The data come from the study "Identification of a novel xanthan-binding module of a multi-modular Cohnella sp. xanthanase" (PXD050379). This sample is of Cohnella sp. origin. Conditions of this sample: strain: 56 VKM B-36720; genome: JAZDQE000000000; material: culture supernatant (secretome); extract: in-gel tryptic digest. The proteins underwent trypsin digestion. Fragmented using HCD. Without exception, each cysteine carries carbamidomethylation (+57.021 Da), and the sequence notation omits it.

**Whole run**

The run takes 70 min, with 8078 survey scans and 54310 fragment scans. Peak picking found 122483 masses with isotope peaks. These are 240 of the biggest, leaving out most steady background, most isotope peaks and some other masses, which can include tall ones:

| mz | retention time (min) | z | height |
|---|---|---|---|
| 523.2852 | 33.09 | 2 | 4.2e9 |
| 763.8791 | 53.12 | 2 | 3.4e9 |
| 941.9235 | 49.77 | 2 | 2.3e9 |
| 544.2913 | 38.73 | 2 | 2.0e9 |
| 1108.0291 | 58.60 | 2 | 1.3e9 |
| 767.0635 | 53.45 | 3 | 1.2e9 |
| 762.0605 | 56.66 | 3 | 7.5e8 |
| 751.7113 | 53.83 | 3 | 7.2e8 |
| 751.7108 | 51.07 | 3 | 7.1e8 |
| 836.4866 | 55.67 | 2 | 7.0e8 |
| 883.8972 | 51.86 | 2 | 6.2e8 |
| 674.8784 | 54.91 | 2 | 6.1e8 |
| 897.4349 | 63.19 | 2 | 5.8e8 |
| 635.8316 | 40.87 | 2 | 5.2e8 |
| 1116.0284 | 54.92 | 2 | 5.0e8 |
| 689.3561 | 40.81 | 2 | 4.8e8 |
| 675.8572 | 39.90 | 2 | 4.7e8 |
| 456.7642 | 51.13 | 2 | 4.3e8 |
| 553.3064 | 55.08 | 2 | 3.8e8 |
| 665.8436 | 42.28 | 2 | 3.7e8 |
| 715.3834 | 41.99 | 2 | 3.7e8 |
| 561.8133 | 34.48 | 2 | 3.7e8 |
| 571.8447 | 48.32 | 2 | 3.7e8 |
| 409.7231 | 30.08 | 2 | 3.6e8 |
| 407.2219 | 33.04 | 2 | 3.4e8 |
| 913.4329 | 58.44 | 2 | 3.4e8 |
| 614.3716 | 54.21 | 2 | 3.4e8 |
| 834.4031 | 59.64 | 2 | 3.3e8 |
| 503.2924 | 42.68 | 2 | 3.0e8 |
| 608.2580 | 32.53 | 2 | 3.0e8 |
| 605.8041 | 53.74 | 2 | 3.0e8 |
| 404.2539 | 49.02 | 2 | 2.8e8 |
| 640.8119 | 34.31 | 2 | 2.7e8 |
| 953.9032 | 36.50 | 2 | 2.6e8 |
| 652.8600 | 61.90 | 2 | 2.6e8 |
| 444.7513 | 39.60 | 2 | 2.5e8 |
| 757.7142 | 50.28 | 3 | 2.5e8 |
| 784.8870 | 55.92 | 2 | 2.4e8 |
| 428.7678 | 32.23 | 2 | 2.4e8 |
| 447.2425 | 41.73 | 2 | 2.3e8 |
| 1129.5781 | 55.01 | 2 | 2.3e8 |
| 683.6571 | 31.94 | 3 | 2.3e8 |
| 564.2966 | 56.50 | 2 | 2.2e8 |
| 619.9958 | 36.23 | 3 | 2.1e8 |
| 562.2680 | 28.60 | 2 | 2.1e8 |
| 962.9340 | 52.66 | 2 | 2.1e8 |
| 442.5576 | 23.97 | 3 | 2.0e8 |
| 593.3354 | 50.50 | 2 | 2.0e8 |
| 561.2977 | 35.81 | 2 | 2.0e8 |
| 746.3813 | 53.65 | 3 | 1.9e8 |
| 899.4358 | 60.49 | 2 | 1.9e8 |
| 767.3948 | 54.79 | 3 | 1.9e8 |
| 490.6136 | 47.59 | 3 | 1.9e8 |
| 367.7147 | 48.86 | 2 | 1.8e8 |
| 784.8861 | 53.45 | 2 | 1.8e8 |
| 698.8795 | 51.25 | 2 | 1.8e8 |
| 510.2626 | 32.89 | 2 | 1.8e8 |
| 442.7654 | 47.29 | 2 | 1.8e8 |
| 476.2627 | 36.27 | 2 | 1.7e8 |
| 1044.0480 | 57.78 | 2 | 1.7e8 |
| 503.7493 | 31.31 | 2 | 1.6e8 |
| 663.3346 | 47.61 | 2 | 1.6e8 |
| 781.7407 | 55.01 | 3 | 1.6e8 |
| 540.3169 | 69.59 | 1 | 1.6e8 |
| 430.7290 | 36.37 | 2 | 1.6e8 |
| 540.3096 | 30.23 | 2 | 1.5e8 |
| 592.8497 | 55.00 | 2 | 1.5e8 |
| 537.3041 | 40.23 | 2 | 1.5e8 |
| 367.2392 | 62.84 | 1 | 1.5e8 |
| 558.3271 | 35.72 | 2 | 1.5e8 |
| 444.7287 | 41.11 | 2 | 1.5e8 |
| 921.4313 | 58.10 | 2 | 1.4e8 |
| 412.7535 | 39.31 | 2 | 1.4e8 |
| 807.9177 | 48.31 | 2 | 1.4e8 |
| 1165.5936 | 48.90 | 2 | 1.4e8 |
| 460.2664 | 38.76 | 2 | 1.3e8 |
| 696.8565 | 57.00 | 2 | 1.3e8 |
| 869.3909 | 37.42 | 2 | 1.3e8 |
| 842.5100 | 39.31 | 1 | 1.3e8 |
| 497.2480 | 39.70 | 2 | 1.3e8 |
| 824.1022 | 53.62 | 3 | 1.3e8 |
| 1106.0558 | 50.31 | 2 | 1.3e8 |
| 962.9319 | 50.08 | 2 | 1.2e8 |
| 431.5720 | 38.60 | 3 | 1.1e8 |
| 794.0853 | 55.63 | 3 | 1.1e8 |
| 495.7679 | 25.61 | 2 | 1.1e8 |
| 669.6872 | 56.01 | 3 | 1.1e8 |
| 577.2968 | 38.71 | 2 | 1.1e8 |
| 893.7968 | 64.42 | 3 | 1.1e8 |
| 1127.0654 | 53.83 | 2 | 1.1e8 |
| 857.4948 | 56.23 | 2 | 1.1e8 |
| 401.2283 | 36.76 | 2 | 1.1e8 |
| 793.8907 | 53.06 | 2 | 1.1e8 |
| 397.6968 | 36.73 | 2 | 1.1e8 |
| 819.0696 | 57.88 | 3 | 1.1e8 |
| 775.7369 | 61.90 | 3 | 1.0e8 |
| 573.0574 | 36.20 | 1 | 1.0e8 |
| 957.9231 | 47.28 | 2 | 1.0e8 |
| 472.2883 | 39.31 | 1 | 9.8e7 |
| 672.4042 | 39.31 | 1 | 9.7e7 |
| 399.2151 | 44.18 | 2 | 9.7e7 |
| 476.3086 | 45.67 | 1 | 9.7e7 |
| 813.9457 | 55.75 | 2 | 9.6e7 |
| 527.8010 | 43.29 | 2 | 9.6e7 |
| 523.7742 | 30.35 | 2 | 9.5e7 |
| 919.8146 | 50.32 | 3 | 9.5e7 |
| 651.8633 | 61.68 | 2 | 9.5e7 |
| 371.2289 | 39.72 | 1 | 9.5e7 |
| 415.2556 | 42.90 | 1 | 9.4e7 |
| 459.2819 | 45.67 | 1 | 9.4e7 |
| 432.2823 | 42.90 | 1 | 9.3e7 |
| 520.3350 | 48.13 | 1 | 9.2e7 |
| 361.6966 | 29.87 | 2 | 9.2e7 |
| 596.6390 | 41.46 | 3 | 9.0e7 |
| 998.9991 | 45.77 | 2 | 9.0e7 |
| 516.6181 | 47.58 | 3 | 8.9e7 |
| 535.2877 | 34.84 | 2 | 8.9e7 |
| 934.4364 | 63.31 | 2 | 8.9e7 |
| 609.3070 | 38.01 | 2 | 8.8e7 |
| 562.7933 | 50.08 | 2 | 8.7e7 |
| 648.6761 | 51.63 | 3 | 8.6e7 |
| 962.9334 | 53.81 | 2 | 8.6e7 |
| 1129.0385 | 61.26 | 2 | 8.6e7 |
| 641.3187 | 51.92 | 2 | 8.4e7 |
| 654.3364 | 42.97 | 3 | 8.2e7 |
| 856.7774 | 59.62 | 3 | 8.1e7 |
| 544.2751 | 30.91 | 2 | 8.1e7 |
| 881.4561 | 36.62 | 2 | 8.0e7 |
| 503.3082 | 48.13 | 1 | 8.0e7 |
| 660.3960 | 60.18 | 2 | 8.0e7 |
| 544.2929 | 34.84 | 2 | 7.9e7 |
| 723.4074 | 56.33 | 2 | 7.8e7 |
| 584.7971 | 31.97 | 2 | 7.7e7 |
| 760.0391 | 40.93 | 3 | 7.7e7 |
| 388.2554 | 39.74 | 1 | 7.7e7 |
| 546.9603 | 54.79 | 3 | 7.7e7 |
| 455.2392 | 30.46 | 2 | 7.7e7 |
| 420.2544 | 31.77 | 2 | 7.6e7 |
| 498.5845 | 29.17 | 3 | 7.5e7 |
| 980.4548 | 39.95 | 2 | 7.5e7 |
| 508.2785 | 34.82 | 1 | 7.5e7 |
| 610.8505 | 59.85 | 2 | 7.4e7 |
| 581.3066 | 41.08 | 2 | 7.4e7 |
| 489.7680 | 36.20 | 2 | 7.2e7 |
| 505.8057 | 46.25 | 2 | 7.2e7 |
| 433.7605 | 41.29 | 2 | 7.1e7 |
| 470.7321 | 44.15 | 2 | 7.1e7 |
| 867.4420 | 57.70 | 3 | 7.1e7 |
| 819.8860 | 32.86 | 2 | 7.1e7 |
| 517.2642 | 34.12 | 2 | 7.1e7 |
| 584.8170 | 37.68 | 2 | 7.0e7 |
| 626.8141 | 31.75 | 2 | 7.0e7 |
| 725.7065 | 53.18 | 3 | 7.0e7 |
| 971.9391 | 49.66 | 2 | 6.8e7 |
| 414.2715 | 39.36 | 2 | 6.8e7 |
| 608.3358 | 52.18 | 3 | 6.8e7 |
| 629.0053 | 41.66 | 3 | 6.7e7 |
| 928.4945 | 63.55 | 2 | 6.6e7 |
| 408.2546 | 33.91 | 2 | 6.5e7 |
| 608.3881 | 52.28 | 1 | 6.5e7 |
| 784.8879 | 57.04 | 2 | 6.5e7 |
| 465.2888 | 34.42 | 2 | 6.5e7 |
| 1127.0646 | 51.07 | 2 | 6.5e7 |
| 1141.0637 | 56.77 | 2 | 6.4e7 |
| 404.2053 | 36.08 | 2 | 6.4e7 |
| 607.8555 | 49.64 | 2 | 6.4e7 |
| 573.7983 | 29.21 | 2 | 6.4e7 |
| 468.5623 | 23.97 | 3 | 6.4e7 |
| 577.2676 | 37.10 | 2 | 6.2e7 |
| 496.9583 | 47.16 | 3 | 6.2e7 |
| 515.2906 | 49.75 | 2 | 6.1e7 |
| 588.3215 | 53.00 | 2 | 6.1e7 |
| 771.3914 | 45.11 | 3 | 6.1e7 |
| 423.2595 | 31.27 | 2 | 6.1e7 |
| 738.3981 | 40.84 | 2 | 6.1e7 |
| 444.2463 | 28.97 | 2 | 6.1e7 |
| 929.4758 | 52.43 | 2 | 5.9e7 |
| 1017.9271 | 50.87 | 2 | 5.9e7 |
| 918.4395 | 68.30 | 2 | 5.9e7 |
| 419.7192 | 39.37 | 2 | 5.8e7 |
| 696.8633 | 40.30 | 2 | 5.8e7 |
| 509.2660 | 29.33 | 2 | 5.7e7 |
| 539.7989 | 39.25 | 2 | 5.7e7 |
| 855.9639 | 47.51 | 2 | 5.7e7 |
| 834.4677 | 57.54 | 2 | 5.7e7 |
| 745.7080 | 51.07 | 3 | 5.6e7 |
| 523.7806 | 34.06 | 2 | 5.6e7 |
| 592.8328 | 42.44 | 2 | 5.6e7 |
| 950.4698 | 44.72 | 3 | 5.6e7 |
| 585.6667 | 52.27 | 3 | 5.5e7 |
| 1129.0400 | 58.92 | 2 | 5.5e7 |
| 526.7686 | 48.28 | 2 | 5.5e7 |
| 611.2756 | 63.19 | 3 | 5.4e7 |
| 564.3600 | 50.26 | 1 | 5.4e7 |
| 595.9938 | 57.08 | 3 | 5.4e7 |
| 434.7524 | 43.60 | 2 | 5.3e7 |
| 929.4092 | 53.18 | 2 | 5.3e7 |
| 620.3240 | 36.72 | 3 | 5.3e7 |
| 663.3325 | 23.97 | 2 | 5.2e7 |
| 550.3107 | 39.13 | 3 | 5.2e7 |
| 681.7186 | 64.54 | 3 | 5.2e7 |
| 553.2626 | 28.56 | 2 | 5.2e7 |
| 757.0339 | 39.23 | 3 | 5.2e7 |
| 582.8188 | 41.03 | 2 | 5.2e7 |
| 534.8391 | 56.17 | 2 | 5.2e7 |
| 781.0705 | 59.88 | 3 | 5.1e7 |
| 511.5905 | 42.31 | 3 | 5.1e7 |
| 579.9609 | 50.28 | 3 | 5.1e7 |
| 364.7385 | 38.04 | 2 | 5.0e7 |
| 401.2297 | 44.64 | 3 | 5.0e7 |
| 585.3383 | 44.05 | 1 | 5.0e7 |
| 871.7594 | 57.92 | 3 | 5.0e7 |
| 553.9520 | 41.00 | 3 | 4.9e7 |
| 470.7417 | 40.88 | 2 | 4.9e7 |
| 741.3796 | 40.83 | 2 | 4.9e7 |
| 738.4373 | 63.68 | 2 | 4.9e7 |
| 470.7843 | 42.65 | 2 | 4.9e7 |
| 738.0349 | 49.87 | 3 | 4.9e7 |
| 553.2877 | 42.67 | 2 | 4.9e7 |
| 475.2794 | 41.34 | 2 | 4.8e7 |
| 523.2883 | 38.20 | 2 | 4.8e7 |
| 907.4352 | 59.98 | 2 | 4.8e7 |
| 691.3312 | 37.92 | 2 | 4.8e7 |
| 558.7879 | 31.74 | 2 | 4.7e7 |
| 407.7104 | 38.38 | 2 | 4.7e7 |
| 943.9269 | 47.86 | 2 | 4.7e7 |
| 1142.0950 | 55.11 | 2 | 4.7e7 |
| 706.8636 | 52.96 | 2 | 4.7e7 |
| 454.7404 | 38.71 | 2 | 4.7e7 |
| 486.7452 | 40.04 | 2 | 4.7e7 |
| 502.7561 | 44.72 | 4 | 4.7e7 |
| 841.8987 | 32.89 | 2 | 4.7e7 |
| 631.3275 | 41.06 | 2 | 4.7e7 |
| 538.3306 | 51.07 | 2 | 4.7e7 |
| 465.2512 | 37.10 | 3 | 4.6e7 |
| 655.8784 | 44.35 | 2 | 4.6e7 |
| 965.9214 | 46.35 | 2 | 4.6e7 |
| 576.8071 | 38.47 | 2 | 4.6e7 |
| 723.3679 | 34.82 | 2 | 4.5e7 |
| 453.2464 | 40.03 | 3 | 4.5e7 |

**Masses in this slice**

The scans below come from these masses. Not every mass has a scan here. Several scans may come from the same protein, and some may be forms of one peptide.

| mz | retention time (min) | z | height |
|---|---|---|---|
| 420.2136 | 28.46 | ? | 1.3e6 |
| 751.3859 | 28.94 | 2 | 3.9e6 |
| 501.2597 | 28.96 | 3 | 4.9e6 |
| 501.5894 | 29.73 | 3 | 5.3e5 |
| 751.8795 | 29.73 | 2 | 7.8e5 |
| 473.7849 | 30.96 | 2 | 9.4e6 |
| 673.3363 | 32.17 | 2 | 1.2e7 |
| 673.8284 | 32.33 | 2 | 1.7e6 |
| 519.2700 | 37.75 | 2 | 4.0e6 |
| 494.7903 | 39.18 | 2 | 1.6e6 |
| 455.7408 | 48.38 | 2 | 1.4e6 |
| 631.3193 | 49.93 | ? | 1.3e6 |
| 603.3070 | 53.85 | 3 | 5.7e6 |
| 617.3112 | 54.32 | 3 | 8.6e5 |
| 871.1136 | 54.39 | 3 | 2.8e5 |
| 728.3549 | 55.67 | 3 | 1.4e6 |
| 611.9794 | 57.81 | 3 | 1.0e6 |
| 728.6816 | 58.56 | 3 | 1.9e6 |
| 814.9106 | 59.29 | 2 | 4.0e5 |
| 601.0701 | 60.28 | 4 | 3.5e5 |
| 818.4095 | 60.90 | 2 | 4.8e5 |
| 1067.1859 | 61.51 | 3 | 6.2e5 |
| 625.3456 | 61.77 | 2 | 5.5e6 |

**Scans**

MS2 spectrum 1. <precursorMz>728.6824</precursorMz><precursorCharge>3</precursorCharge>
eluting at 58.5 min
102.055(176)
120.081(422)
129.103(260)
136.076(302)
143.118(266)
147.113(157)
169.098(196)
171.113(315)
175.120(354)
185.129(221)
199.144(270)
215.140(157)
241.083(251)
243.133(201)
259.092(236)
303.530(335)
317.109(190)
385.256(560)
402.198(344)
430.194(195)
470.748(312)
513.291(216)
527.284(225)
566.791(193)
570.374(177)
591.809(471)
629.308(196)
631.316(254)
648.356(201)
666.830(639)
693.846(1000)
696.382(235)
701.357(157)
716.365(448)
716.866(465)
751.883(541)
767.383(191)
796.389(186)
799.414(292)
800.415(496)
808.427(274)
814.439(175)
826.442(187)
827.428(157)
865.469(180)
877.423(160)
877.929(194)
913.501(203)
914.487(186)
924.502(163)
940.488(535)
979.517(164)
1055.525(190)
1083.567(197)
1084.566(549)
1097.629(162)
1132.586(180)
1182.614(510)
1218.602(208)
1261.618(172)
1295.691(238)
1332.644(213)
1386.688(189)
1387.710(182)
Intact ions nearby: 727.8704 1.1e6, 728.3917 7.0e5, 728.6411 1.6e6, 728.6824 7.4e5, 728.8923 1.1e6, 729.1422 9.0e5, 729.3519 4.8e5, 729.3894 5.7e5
Explained peaks: 147.11 y1 +K, 696.38 y7, 924.50 y9 +EV, 1055.53 y10 +M, 1218.60 y11 +Y, 1386.69 y13 +PA, 693.85 y13++, 767.38 y14++ +F, 877.42 y16++ +YG, 317.11 b4, 430.19 b5 +L, 129.10 y1-H2O, 402.20 a5, 102.06 immonium E, 120.08 immonium F, 136.08 immonium Y, 877.93 y16++ 13C
Peptide matches:
1) N[Deamidated]GSGLYGFPAYMEVHALGGNK as its M+1 isotope (strong)

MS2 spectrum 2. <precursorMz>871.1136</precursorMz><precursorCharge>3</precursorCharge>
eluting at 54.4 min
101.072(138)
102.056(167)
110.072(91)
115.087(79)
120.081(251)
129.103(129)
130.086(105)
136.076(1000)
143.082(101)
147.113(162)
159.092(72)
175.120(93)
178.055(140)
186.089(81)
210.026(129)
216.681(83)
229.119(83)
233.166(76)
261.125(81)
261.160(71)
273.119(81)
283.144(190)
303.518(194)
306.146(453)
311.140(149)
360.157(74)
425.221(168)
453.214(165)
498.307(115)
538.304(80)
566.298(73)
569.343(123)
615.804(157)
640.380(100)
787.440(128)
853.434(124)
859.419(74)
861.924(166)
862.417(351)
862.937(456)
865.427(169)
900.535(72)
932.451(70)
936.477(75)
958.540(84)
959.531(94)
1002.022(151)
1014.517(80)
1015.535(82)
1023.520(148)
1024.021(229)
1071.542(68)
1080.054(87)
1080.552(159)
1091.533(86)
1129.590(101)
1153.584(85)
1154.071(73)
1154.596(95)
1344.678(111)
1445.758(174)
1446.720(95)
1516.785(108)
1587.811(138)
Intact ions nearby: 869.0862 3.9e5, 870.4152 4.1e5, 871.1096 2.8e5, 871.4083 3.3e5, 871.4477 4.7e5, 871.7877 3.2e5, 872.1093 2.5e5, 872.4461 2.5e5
Explained peaks: 147.11 y1 +K, 498.31 y4 +HIT, 569.34 y5 +A, 640.38 y6 +A, 787.44 y7 +F, 900.54 y8 +L, 1129.59 y10 +ND, 1344.68 y12 +TN, 1445.76 y13 +T, 1516.79 y14 +A, 1587.81 y15 +A, 936.48 y18++ +GQV, 1023.52 y20++ +SS, 1080.05 y21++ +L, 1153.58 y22++ +F, 143.08 b2 +AA, 306.15 b3 +Y, 453.21 b4 +F, 566.30 b5 +L, 129.10 y1-H2O, 130.09 y1-NH3, 1014.52 y20-H2O++, 1071.54 y21-NH3++, 115.09 a2, 425.22 a4, 538.30 a5, 865.43 p-NH3+++, 186.09 internal GQ, 229.12 internal DL, 233.17 internal FL-CO, 261.16 internal FL, 273.12 internal SGQ, 283.14 internal YF-CO, 311.14 internal YF, 101.07 immonium Q, 110.07 immonium H, 120.08 immonium F, 136.08 immonium Y, 1024.02 y20++ 13C, 1080.55 y21++ 13C
Peptide matches:
1) AAYFLSSGQVAATTNNDLFAAHITK (very strong)

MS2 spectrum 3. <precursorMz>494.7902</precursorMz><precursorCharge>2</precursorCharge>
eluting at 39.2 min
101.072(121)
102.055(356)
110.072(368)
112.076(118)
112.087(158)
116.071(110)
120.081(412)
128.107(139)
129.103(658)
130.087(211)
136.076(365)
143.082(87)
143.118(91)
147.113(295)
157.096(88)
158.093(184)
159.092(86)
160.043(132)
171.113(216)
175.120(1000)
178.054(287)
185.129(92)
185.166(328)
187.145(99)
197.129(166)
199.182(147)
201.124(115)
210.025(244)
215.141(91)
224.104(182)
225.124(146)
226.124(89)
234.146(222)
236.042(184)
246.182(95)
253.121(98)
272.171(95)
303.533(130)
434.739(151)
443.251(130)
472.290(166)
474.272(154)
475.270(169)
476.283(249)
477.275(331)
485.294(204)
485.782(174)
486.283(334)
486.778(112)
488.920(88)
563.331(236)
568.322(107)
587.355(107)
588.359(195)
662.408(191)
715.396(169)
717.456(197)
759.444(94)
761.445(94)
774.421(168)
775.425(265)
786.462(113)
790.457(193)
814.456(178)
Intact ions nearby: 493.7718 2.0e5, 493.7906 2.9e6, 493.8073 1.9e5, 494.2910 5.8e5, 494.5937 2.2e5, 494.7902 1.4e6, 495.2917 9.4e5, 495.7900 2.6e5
Explained peaks: 175.12 y1 +R, 563.33 y5, 662.41 y6 +V, 790.46 y7 +Q, 568.32 b5, 715.40 b6 +F, 814.46 b7 +V, 158.09 y1-NH3, 475.27 y4-NH3, 786.46 a7, 485.78 p-H2O++, 486.28 p-NH3++, 101.07 immonium Q, 112.09 immonium R-NH3, 120.08 immonium F
Peptide matches:
1) [Acetyl]-RQVAAFVR (moderate)

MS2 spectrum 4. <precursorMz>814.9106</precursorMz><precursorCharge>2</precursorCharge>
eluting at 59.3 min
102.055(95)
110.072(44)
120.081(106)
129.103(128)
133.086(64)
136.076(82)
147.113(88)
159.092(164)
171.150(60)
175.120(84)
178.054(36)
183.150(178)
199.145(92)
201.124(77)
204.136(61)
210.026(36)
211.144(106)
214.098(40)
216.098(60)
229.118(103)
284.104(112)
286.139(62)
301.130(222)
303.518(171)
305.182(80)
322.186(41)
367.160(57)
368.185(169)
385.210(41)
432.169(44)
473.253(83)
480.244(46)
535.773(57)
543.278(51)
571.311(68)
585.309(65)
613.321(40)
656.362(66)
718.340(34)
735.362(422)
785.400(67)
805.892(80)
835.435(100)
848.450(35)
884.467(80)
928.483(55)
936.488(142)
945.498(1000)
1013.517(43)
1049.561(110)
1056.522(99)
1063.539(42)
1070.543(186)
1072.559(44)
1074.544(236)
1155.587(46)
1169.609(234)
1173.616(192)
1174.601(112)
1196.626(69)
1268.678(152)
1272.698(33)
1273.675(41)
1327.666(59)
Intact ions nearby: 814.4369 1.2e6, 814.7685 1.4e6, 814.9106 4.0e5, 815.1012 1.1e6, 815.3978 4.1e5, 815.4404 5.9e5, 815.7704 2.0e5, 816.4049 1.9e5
Explained peaks: 147.11 y1 +K, 204.14 y2 +G, 305.18 y3 +T, 835.44 y8, 936.49 y9 +T, 1049.56 y10 +L, 1196.63 y11 +F, 1327.67 y12 +M, 301.13 b2 +WN, 432.17 b3 +M, 129.10 y1-H2O, 284.10 b2-NH3, 805.89 p-NH3++, 120.08 immonium F, 159.09 immonium W
Peptide matches:
1) WNMFLTGQTMITGK as its M+1 isotope (very strong)

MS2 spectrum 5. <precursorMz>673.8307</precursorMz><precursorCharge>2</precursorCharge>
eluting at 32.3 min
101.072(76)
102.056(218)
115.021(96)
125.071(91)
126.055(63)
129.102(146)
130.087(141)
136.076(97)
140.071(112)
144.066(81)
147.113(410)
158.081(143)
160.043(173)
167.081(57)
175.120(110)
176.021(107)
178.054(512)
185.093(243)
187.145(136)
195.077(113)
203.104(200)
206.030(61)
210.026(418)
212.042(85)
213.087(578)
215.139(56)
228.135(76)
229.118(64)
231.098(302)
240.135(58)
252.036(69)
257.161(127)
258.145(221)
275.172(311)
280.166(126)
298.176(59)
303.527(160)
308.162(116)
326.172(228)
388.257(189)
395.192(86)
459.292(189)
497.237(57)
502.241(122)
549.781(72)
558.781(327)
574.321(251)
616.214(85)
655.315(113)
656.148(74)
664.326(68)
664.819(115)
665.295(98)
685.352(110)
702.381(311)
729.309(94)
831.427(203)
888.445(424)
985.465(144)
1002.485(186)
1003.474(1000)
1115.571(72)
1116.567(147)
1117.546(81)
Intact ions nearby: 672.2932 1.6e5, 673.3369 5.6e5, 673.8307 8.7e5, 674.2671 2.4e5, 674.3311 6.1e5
Explained peaks: 147.11 y1 +K, 275.17 y2 +Q, 388.26 y3 +I, 459.29 y4 +A, 574.32 y5 +D, 702.38 y6 +Q, 831.43 y7 +E, 888.45 y8 +G, 1003.47 y9 +N[Deamidated], 502.24 y9++, 1116.57 y10 +L, 558.78 y10++, 231.10 b2 +ET, 129.10 y1-H2O, 130.09 y1-NH3, 257.16 y2-H2O, 258.15 y2-NH3, 685.35 y6-NH3, 985.47 y9-H2O, 549.78 y10-H2O++, 213.09 b2-H2O, 326.17 b3-H2O, 102.06 a1, 203.10 a2, 664.82 p-H2O++, 187.15 internal TL-CO, 215.14 internal TL, 229.12 internal LN[Deamidated], 101.07 immonium Q
Peptide matches:
1) ETLN[Deamidated]GEQDAIQK (strong)

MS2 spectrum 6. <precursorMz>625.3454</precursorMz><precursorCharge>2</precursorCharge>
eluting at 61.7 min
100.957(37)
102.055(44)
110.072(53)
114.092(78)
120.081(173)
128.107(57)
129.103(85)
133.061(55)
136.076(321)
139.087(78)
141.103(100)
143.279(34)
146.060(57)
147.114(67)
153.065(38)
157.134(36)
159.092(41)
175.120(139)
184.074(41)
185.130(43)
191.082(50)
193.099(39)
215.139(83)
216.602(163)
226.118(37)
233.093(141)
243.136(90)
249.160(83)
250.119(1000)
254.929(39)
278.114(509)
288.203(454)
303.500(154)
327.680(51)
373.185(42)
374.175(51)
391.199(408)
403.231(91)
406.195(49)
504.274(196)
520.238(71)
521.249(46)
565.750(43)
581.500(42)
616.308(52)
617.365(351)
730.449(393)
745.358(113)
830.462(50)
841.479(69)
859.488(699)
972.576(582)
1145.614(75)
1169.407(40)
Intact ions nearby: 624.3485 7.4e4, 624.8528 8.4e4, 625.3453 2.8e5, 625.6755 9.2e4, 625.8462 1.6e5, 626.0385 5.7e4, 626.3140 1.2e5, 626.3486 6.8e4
Explained peaks: 175.12 y1 +R, 288.20 y2 +L, 403.23 y3 +D, 504.27 y4 +T, 617.37 y5 +L, 730.45 y6 +L, 859.49 y7 +E, 972.58 y8 +L, 278.11 b2 +NY, 391.20 b3 +L, 520.24 b4 +E, 841.48 y7-H2O, 373.19 b3-H2O, 374.18 b3-NH3, 250.12 a2, 215.14 internal LT, 243.14 internal LE, 406.20 internal YLE, 102.06 immonium E, 136.08 immonium Y
Peptide matches:
1) NYLELLTDLR (very strong)

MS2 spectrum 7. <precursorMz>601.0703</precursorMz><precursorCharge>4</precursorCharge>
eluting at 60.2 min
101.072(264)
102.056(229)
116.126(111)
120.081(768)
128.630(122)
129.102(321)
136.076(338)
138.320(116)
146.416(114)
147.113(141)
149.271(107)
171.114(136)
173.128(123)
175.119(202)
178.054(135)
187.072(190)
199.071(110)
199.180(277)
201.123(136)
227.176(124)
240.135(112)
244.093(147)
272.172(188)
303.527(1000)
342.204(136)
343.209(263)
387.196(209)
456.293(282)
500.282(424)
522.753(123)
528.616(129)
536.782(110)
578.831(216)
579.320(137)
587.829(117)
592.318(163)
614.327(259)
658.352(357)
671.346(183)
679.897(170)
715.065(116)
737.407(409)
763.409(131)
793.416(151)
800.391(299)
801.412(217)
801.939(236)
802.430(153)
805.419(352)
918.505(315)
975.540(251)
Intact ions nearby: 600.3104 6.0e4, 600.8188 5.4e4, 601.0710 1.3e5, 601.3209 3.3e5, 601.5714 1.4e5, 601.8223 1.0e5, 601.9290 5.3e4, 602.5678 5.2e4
Explained peaks: 175.12 y1 +R, 272.17 y2 +P, 343.21 y3 +A, 456.29 y4 +L, 658.35 y6 +SD, 805.42 y7 +F, 918.51 y8 +L, 587.83 y10++ +QK, 679.90 y12++ +AI, 737.41 y13++ +D, 387.20 b3 +RET, 500.28 b4 +L, 614.33 b5 +N, 671.35 b6 +G, 800.39 b7 +E, 578.83 y10-H2O++, 579.32 y10-NH3++, 187.07 internal GE, 244.09 internal QD, 101.07 immonium Q, 102.06 immonium E, 120.08 immonium F
Peptide matches:
1) RETLNGEQDAIQKLFSDLAPR (very strong)

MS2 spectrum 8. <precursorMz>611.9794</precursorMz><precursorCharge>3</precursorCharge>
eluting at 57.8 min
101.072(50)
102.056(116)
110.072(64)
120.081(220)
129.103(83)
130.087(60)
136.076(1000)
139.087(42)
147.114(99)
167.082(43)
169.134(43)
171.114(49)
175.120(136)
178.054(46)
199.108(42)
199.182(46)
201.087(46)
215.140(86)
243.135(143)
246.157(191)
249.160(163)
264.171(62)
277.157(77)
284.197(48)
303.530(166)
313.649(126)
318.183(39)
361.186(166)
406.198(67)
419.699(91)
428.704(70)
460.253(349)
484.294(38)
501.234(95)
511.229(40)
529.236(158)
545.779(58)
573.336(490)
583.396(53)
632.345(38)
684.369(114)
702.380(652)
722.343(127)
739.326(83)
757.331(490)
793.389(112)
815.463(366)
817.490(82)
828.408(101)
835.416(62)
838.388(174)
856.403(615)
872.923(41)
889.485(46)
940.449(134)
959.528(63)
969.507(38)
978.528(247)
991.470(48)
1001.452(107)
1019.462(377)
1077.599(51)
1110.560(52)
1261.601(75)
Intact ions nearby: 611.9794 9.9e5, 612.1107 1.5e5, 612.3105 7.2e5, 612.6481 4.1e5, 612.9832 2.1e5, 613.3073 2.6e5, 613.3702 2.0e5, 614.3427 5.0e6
Explained peaks: 246.16 y2 +RA, 361.19 y3 +D, 460.25 y4 +V, 573.34 y5 +L, 702.38 y6 +E, 815.46 y7 +L, 978.53 y8 +Y, 1077.60 y9 +V, 529.24 b5, 313.65 b6++ +P, 757.33 b7 +M, 856.40 b8 +V, 428.70 b8++, 1019.46 b9 +Y, 1261.60 b11 +LE, 684.37 y6-H2O, 511.23 b5-H2O, 739.33 b7-H2O, 838.39 b8-H2O, 419.70 b8-H2O++, 1001.45 b9-H2O, 501.23 b9-H2O++, 828.41 a8, 991.47 a9, 215.14 internal LE-CO, 243.14 internal LE, 249.16 internal YL-CO, 277.16 internal YL, 406.20 internal YLE, 102.06 immonium E, 136.08 immonium Y
Peptide matches:
1) [Acetyl]-RGDSAPMVYLELVDRA (moderate)

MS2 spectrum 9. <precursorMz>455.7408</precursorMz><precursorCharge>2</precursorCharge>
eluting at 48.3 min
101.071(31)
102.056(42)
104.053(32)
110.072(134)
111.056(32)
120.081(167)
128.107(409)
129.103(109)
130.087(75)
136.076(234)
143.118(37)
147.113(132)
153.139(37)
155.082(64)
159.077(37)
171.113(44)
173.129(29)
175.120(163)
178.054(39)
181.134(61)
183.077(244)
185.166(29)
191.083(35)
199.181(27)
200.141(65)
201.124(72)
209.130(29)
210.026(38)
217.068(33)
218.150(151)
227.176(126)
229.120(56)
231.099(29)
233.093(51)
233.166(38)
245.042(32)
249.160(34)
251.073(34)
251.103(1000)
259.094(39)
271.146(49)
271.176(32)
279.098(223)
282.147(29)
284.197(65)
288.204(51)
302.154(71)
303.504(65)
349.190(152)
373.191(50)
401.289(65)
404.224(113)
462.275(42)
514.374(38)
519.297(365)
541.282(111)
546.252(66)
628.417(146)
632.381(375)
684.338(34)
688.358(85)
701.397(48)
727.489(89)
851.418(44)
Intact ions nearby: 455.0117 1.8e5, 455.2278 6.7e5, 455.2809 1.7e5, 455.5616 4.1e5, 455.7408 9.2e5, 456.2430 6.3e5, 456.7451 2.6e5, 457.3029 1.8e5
Explained peaks: 147.11 y1 +K, 218.15 y2 +A, 349.19 y3 +M, 462.28 y4 +I, 519.30 y5 +G, 632.38 y6 +L, 279.10 b2 +DY, 129.10 y1-H2O, 130.09 y1-NH3, 200.14 y2-H2O, 201.12 y2-NH3, 251.10 a2, 143.12 internal LG-CO, 171.11 internal LG, 284.20 internal LGI, 302.15 internal GIM, 373.19 internal GIMA, 104.05 immonium M, 136.08 immonium Y
Peptide matches:
1) DYLGIMAK (very strong)

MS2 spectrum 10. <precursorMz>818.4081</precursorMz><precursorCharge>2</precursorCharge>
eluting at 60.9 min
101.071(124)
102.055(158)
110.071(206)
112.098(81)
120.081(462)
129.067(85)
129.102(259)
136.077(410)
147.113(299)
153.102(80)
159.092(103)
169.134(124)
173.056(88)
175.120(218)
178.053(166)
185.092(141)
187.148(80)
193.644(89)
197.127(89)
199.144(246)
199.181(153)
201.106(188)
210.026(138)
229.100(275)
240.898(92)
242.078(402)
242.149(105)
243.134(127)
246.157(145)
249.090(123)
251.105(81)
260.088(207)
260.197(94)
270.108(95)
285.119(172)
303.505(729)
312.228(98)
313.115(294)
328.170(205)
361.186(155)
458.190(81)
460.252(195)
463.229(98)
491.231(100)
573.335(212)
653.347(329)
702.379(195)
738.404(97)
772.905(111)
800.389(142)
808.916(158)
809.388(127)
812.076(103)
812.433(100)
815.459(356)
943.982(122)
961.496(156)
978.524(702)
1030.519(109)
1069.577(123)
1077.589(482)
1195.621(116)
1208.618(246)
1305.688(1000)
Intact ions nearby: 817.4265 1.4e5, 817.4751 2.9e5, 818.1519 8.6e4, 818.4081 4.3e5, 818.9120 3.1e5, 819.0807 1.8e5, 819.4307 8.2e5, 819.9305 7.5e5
Explained peaks: 246.16 y2 +RA, 361.19 y3 +D, 460.25 y4 +V, 573.34 y5 +L, 702.38 y6 +E, 815.46 y7 +L, 978.52 y8 +Y, 1077.59 y9 +V, 1305.69 y11 +PM, 653.35 y11++, 173.06 b2 +GD, 260.09 b3 +S, 961.50 y8-NH3, 242.08 b3-H2O, 313.12 b4-H2O, 201.11 internal PM-CO, 229.10 internal PM, 243.13 internal LE, 328.17 internal PMV, 491.23 internal PMVY, 102.06 immonium E, 136.08 immonium Y
Peptide matches:
1) GDSAPMVYLELVDRA (very strong)

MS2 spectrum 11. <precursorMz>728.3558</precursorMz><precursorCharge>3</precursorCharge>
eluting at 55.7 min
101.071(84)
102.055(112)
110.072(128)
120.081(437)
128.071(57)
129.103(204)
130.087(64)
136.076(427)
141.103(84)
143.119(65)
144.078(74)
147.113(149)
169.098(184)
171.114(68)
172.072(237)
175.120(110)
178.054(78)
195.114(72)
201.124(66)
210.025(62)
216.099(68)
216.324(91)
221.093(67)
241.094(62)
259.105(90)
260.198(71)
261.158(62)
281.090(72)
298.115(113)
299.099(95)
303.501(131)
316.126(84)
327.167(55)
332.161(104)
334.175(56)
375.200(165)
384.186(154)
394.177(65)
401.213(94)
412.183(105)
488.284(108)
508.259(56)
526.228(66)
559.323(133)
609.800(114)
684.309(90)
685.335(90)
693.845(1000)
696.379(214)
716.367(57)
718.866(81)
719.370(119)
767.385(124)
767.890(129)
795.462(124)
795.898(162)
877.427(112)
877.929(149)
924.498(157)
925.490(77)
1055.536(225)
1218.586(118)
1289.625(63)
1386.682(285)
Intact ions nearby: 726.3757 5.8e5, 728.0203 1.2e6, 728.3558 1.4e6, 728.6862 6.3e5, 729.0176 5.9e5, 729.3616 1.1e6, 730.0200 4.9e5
Explained peaks: 147.11 y1 +K, 261.16 y2 +N, 375.20 y4 +GG, 488.28 y5 +L, 559.32 y6 +A, 696.38 y7 +H, 795.46 y8 +V, 924.50 y9 +E, 1055.54 y10 +M, 1218.59 y11 +Y, 609.80 y11++, 1289.63 y12 +A, 1386.68 y13 +P, 693.85 y13++, 767.39 y14++ +F, 795.90 y15++ +G, 877.43 y16++ +Y, 172.07 b2 +NG, 259.11 b3 +S, 316.13 b4 +G, 129.10 y1-H2O, 130.09 y1-NH3, 685.34 y13-NH3++, 241.09 b3-H2O, 298.12 b4-H2O, 299.10 b4-NH3, 412.18 b5-NH3, 144.08 a2, 141.10 internal PA-CO, 143.12 internal GL-CO, 169.10 internal PA, 171.11 internal GL, 221.09 internal YG, 332.16 internal PAY, 334.18 internal GLY, 102.06 immonium E, 110.07 immonium H, 120.08 immonium F, 136.08 immonium Y, 767.89 y14++ 13C, 877.93 y16++ 13C
Peptide matches:
1) NGSGLYGFPAYMEVHALGGNK as its M+1 isotope (very strong)

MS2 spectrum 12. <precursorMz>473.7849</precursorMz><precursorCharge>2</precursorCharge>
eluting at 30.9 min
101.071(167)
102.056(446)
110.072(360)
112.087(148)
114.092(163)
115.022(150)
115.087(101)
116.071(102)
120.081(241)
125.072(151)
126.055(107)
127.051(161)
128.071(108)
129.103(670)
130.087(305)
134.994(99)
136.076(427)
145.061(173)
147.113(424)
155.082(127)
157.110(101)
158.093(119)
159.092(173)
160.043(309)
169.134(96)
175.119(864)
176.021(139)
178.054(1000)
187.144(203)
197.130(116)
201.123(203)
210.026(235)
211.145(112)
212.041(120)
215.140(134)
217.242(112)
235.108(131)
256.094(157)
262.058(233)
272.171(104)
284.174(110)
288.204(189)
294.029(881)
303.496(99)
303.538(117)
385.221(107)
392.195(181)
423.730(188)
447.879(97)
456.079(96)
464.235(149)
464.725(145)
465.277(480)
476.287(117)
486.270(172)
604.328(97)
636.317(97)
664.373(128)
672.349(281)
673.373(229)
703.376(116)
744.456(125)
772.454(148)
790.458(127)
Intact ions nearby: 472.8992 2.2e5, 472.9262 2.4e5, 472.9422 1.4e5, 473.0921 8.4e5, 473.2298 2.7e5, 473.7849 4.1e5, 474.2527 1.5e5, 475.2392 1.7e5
Explained peaks: 175.12 y1 +R, 790.46 y7, 673.37 b6, 772.45 b7 +V, 157.11 y1-H2O, 158.09 y1-NH3, 744.46 a7, 465.28 p-NH3++, 101.07 immonium Q, 112.09 immonium R-NH3, 120.08 immonium F
Peptide matches:
1) RQVAAFVR (very weak)

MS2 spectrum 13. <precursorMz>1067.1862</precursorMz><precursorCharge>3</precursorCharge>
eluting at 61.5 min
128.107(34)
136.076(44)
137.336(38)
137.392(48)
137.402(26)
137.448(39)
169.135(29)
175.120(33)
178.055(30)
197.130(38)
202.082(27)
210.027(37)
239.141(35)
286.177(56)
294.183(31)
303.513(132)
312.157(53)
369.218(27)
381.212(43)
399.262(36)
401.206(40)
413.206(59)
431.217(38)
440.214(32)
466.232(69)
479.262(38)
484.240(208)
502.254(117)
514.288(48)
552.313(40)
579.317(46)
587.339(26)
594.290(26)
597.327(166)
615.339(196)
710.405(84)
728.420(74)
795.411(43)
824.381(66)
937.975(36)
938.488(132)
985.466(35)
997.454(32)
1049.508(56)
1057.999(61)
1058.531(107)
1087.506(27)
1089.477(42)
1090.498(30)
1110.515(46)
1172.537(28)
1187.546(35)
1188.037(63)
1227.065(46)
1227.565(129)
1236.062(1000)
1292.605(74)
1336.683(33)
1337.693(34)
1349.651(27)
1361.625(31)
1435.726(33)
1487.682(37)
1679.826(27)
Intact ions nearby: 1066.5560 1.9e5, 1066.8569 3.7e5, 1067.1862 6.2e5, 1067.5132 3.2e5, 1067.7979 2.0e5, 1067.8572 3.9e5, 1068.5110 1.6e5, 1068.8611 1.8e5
Explained peaks: 479.26 y4, 594.29 y5 +D, 1110.52 y9, 1089.48 y18++, 1187.55 y20++ +PV, 1236.06 y21++ +P, 1292.61 y22++ +L, 431.22 b4, 502.25 b5 +A, 615.34 b6 +L, 728.42 b7 +L, 1227.07 y21-H2O++, 1227.57 y21-NH3++, 312.16 b3-H2O, 413.21 b4-H2O, 484.24 b5-H2O, 597.33 b6-H2O, 710.41 b7-H2O, 587.34 a6, 169.14 internal PV-CO, 197.13 internal PV, 286.18 internal ITA, 294.18 internal PPV, 381.21 internal PPVS, 399.26 internal ITAL, 579.32 internal PPVSPT, 136.08 immonium Y, 1188.04 y20++ 13C
Peptide matches:
1) DTITALLPPVSPTYQDNFDQMEKDFNAK as its M+1 isotope (strong)

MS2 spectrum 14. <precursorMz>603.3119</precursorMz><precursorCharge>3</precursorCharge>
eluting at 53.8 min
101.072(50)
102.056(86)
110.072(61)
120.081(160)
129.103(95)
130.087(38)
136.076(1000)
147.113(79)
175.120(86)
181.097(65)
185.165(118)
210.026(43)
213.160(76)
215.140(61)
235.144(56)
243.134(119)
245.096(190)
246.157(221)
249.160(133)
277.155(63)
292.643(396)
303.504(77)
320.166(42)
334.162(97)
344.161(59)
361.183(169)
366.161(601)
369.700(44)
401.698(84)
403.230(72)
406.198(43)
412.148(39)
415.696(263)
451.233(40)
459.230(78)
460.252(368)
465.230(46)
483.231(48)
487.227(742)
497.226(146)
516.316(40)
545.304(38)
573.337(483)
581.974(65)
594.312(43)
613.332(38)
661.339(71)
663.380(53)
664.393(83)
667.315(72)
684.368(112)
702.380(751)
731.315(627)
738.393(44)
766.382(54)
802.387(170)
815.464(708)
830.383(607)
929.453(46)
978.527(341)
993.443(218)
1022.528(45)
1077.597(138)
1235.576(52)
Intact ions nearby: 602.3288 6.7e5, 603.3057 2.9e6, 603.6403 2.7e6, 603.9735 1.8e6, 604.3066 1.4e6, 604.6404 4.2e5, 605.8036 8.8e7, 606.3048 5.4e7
Relative to scan 10, the neutral mass is about 172.11 Da heavier. Recurring here: that scan's y2, y3, y4, y5, y6, y7, y8 and y9.
Explained peaks: 246.16 y2 +RA, 361.18 y3 +D, 181.10 y3++, 460.25 y4 +V, 573.34 y5 +L, 702.38 y6 +E, 815.46 y7 +L, 978.53 y8 +Y, 1077.60 y9 +V, 661.34 y11++ +PM[Oxidation], 487.23 b5, 292.64 b6++ +P, 731.32 b7 +M[Oxidation], 366.16 b7++, 830.38 b8 +V, 415.70 b8++, 993.44 b9 +Y, 497.23 b9++, 1235.58 b11 +LE, 344.16 y3-NH3, 684.37 y6-H2O, 667.32 b7-CH4SO, 766.38 b8-CH4SO, 929.45 b9-CH4SO, 459.23 a5, 802.39 a8, 581.97 p-CH4SO+++, 185.17 internal LV-CO, 213.16 internal LV, 215.14 internal LE-CO, 243.13 internal LE, 245.10 internal PM[Oxidation], 249.16 internal YL-CO, 277.16 internal YL, 406.20 internal YLE, 102.06 immonium E, 136.08 immonium Y
Peptide matches:
1) RGDSAPM[Oxidation]VYLELVDRA (strong)

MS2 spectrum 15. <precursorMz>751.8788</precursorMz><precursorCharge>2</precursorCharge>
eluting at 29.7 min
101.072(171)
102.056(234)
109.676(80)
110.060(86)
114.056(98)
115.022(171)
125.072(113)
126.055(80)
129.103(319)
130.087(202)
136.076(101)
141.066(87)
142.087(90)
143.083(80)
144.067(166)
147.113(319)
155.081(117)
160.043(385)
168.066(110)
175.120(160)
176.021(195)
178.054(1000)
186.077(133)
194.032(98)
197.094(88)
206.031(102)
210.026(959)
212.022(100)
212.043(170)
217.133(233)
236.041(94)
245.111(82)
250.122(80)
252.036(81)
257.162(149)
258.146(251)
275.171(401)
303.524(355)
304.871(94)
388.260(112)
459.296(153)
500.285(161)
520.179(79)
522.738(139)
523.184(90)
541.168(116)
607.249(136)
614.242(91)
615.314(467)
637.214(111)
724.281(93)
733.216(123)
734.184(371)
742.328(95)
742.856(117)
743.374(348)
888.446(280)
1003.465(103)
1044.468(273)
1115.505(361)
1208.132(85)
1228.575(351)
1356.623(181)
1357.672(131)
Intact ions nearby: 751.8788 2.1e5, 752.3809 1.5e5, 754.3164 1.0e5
Relative to scan 5, this peptide measures about 156.10 Da heavier. The peaks in common include scan 5's y1, y2, y3, y4, y8 and y9.
Explained peaks: 147.11 y1 +K, 275.17 y2 +Q, 388.26 y3 +I, 459.30 y4 +A, 888.45 y8, 1003.47 y9 +N[Deamidated], 500.29 b4, 615.31 b5 +N[Deamidated], 1044.47 b9, 522.74 b9++, 1115.51 b10 +A, 1228.58 b11 +I, 1356.62 b12 +Q, 129.10 y1-H2O, 130.09 y1-NH3, 257.16 y2-H2O, 258.15 y2-NH3, 743.37 p-NH3++, 101.07 immonium Q, 102.06 immonium E
Peptide matches:
1) RETLN[Deamidated]GEQDAIQK (very strong)

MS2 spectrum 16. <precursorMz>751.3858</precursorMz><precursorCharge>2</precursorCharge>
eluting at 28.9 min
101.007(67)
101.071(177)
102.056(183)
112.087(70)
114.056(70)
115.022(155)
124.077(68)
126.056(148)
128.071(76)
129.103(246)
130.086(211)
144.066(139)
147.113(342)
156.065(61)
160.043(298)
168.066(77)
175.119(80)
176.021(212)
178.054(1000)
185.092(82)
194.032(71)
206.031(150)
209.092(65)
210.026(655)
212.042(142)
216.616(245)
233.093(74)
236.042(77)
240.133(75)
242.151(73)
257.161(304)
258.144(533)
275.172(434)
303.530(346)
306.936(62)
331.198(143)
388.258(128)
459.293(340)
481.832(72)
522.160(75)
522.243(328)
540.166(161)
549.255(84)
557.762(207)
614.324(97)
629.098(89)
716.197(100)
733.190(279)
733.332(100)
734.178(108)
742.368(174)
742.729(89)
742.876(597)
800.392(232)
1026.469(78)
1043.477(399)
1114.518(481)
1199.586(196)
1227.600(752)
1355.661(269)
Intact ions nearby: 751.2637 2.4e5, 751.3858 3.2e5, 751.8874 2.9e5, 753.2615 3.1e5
Relative to scan 15, this peptide measures about 0.99 Da lighter. The peaks in common include scan 15's y1, y2, y3 and y4. Moved by the same mass, divided by the ion's charge: scan 15's b5 to 614.32, b9 to 1043.48, b9++ to 522.24, b10 to 1114.52, b11 to 1227.60.
Explained peaks: 147.11 y1 +K, 275.17 y2 +Q, 388.26 y3 +I, 459.29 y4 +A, 614.32 b5, 800.39 b7 +GE, 1043.48 b9 +QD, 522.24 b9++, 1114.52 b10 +A, 557.76 b10++, 1227.60 b11 +I, 1355.66 b12 +Q, 129.10 y1-H2O, 130.09 y1-NH3, 257.16 y2-H2O, 258.14 y2-NH3, 1199.59 y11-NH3, 742.88 p-NH3++, 242.15 internal IQ, 101.07 immonium Q, 102.06 immonium E, 112.09 immonium R-NH3
Peptide matches:
1) RETLNGEQDAIQK (very strong)

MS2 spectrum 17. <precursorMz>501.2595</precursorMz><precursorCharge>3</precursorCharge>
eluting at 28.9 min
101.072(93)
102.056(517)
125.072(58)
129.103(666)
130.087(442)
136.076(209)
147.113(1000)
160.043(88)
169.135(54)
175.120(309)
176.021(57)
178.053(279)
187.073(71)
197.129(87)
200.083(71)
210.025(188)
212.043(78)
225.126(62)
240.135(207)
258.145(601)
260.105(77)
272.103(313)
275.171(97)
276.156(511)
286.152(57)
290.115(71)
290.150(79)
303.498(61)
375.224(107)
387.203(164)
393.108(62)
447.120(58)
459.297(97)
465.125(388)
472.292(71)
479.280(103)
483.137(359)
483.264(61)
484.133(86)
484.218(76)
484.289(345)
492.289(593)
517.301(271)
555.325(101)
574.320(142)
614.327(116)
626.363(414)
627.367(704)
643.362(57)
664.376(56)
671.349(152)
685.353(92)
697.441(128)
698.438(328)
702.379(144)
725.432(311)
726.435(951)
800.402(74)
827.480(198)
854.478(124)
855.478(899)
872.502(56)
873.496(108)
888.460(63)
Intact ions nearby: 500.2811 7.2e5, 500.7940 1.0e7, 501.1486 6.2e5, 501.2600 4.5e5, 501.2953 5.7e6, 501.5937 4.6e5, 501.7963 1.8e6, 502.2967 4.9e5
The same neutral mass as scan 16, at another charge and at about the same time. The peaks in common include that scan's b5, b7, y1, y2 and y4.
Explained peaks: 147.11 y1 +K, 275.17 y2 +Q, 459.30 y4 +AI, 574.32 y5 +D, 702.38 y6 +Q, 286.15 b2 +RE, 387.20 b3 +T, 614.33 b5 +LN, 671.35 b6 +G, 800.40 b7 +E, 129.10 y1-H2O, 130.09 y1-NH3, 258.15 y2-NH3, 685.35 y6-NH3, 483.26 b4-NH3, 101.07 immonium Q, 102.06 immonium E
Peptide matches:
1) RETLNGEQDAIQK (very strong)

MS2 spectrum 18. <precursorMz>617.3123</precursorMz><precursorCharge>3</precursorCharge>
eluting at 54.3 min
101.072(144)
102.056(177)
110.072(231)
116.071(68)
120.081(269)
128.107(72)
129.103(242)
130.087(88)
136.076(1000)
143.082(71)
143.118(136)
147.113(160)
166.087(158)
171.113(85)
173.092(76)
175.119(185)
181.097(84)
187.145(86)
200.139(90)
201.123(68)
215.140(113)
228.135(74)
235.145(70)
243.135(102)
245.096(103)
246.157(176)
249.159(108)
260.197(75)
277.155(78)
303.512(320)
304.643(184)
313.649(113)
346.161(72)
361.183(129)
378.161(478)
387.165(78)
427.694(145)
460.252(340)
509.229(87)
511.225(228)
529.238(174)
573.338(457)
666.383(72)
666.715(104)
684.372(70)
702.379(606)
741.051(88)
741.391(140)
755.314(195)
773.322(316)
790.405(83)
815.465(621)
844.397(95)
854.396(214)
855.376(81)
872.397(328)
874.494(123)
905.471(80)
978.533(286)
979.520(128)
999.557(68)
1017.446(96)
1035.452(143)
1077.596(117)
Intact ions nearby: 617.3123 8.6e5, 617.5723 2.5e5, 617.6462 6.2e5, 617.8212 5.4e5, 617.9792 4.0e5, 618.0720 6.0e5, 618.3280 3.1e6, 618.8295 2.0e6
Against scan 14, the neutral mass is about 42.00 Da heavier. The peaks in common include scan 14's y3, y3++, y4, y5, y6, y7, y8 and y9. Moved by the same mass, divided by the ion's charge: scan 14's b5 to 529.24, b6++ to 313.65, b7 to 773.32, b7++ to 387.17, b8 to 872.40.
Explained peaks: 246.16 y2 +RA, 361.18 y3 +D, 181.10 y3++, 460.25 y4 +V, 573.34 y5 +L, 702.38 y6 +E, 815.47 y7 +L, 978.53 y8 +Y, 1077.60 y9 +V, 529.24 b5, 313.65 b6++ +P, 773.32 b7 +M[Oxidation], 387.17 b7++, 872.40 b8 +V, 1035.45 b9 +Y, 684.37 y6-H2O, 511.23 b5-H2O, 304.64 b6-H2O++, 755.31 b7-H2O, 378.16 b7-H2O++, 855.38 b8-NH3, 427.69 b8-H2O++, 1017.45 b9-H2O, 509.23 b9-H2O++, 844.40 a8, 215.14 internal LE-CO, 243.14 internal LE, 245.10 internal PM[Oxidation], 249.16 internal YL-CO, 277.16 internal YL, 102.06 immonium E, 136.08 immonium Y
Peptide matches:
1) [Acetyl]-RGDSAPM[Oxidation]VYLELVDRA (weak)

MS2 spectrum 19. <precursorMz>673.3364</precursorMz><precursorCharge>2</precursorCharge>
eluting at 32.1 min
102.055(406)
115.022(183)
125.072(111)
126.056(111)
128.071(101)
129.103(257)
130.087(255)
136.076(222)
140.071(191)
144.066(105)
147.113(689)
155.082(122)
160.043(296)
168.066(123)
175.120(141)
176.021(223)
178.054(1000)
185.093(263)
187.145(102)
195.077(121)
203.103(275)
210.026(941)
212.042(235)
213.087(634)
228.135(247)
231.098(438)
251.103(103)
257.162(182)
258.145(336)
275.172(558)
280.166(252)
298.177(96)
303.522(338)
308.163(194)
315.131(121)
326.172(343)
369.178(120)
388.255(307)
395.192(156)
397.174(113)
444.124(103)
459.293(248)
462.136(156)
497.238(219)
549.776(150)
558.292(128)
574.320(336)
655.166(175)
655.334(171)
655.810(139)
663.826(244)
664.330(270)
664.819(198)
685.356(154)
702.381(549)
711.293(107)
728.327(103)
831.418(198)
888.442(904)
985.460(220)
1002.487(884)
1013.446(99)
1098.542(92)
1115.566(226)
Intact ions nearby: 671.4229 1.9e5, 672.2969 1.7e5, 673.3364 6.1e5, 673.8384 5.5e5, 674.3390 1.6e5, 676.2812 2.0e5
Relative to scan 5, this peptide measures about 0.99 Da lighter. Shared peaks include scan 5's y1, y2, y3, y4, y5, y6, y7 and y8. Shifted by that mass, divided by the ion's charge: scan 5's y9 to 1002.49, y10 to 1115.57, y10++ to 558.29.
Explained peaks: 147.11 y1 +K, 275.17 y2 +Q, 388.26 y3 +I, 459.29 y4 +A, 574.32 y5 +D, 702.38 y6 +Q, 831.42 y7 +E, 888.44 y8 +G, 1002.49 y9 +N, 1115.57 y10 +L, 558.29 y10++, 231.10 b2 +ET, 129.10 y1-H2O, 130.09 y1-NH3, 257.16 y2-H2O, 258.15 y2-NH3, 685.36 y6-NH3, 985.46 y9-NH3, 1098.54 y10-NH3, 549.78 y10-NH3++, 213.09 b2-H2O, 326.17 b3-H2O, 497.24 b5-H2O, 102.06 a1, 203.10 a2, 664.33 p-H2O++, 664.82 p-NH3++, 228.14 internal LN, 315.13 internal GEQ
Peptide matches:
1) ETLNGEQDAIQK (very strong)

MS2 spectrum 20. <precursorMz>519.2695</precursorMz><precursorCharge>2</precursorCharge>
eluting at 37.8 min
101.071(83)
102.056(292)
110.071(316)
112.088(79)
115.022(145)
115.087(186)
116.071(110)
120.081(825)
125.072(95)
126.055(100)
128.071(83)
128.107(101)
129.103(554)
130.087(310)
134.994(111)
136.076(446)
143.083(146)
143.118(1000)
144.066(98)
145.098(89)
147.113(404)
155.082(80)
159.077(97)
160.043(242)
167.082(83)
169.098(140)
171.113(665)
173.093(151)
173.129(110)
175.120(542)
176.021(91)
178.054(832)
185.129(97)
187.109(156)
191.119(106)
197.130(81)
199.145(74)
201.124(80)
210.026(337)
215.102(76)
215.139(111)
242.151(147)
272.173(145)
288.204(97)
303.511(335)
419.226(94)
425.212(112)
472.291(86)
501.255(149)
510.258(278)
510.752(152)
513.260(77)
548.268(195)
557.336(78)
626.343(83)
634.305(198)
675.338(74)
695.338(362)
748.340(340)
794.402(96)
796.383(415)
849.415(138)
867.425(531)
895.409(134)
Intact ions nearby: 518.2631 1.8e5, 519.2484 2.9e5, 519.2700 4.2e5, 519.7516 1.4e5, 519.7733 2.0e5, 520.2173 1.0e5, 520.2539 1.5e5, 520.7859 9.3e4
Explained peaks: 147.11 y1 +K, 419.23 y4 +NSA, 548.27 y5 +E, 695.34 y6 +F, 796.38 y7 +T, 867.43 y8 +A, 171.11 b2 +GL, 242.15 b3 +A, 129.10 y1-H2O, 130.09 y1-NH3, 201.12 y2-NH3, 849.42 y8-H2O, 425.21 y8-H2O++, 143.12 a2, 510.26 p-H2O++, 510.75 p-NH3++, 145.10 internal AT-CO, 155.08 internal AT-H2O, 159.08 internal SA, 173.09 internal AT, 185.13 internal LA, 102.06 immonium E, 120.08 immonium F
Peptide matches:
1) GLATFENSAK (very strong)

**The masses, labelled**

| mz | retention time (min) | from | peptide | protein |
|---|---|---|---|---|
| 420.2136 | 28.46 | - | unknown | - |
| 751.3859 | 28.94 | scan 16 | RETLNGEQDAIQK | rplQ |
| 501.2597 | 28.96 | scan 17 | RETLNGEQDAIQK | rplQ |
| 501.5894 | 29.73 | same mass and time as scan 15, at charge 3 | RETLN[Deamidated]GEQDAIQK | rplQ |
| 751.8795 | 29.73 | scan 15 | RETLN[Deamidated]GEQDAIQK | rplQ |
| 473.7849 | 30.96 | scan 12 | RQVAAFVR (only a guess) | rplQ, if the peptide is right |
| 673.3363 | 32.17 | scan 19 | ETLNGEQDAIQK | rplQ |
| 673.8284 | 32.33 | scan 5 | ETLN[Deamidated]GEQDAIQK | rplQ |
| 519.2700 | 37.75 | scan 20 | GLATFENSAK | Extracellular solute-binding protein (A0ABT6TP85) |
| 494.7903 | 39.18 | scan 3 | [Acetyl]-RQVAAFVR (uncertain) | rplQ, if the peptide is right |
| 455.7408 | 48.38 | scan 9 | DYLGIMAK | Extracellular solute-binding protein (A0ABT6TP85) |
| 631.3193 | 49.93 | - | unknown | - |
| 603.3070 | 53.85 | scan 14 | RGDSAPM[Oxidation]VYLELVDRA | rplQ |
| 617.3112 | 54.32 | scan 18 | [Acetyl]-RGDSAPM[Oxidation]VYLELVDRA (uncertain) | rplQ, if the peptide is right |
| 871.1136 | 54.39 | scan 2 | AAYFLSSGQVAATTNNDLFAAHITK | Extracellular solute-binding protein (A0ABT6TP85) |
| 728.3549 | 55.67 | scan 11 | NGSGLYGFPAYMEVHALGGNK as its M+1 isotope | Extracellular solute-binding protein (A0ABT6TP85) |
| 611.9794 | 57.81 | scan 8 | [Acetyl]-RGDSAPMVYLELVDRA (uncertain) | rplQ, if the peptide is right |
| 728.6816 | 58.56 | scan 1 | N[Deamidated]GSGLYGFPAYMEVHALGGNK as its M+1 isotope | Extracellular solute-binding protein (A0ABT6TP85) |
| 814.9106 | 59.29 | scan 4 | WNMFLTGQTMITGK as its M+1 isotope | Extracellular solute-binding protein (A0ABT6TP85) |
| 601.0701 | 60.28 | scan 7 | RETLNGEQDAIQKLFSDLAPR | rplQ |
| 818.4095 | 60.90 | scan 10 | GDSAPMVYLELVDRA | rplQ |
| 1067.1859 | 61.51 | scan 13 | DTITALLPPVSPTYQDNFDQMEKDFNAK as its M+1 isotope | Extracellular solute-binding protein (A0ABT6TP85) |
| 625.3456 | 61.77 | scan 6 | NYLELLTDLR | Extracellular solute-binding protein (A0ABT6TP85) |

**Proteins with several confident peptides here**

- Scans 1, 2, 4, 6, 9, 11, 13 and 20: 7 peptides of Extracellular solute-binding protein (KB449_27180, A0ABT6TP85, Cohnella hashimotonis). These scans cover residues 56-83, 157-177, 231-238, 258-267, 288-311 and 375-399 of its 487 residues.
- Scans 5, 7, 10, 14, 15, 16, 17 and 19: 5 peptides of Large ribosomal subunit protein bL17 (rplQ, A0ABT6TBV0, Cohnella hashimotonis). These scans cover residues 68-88 and 106-121 of its 121 residues. Scans 3, 8, 12 and 18 may belong here too.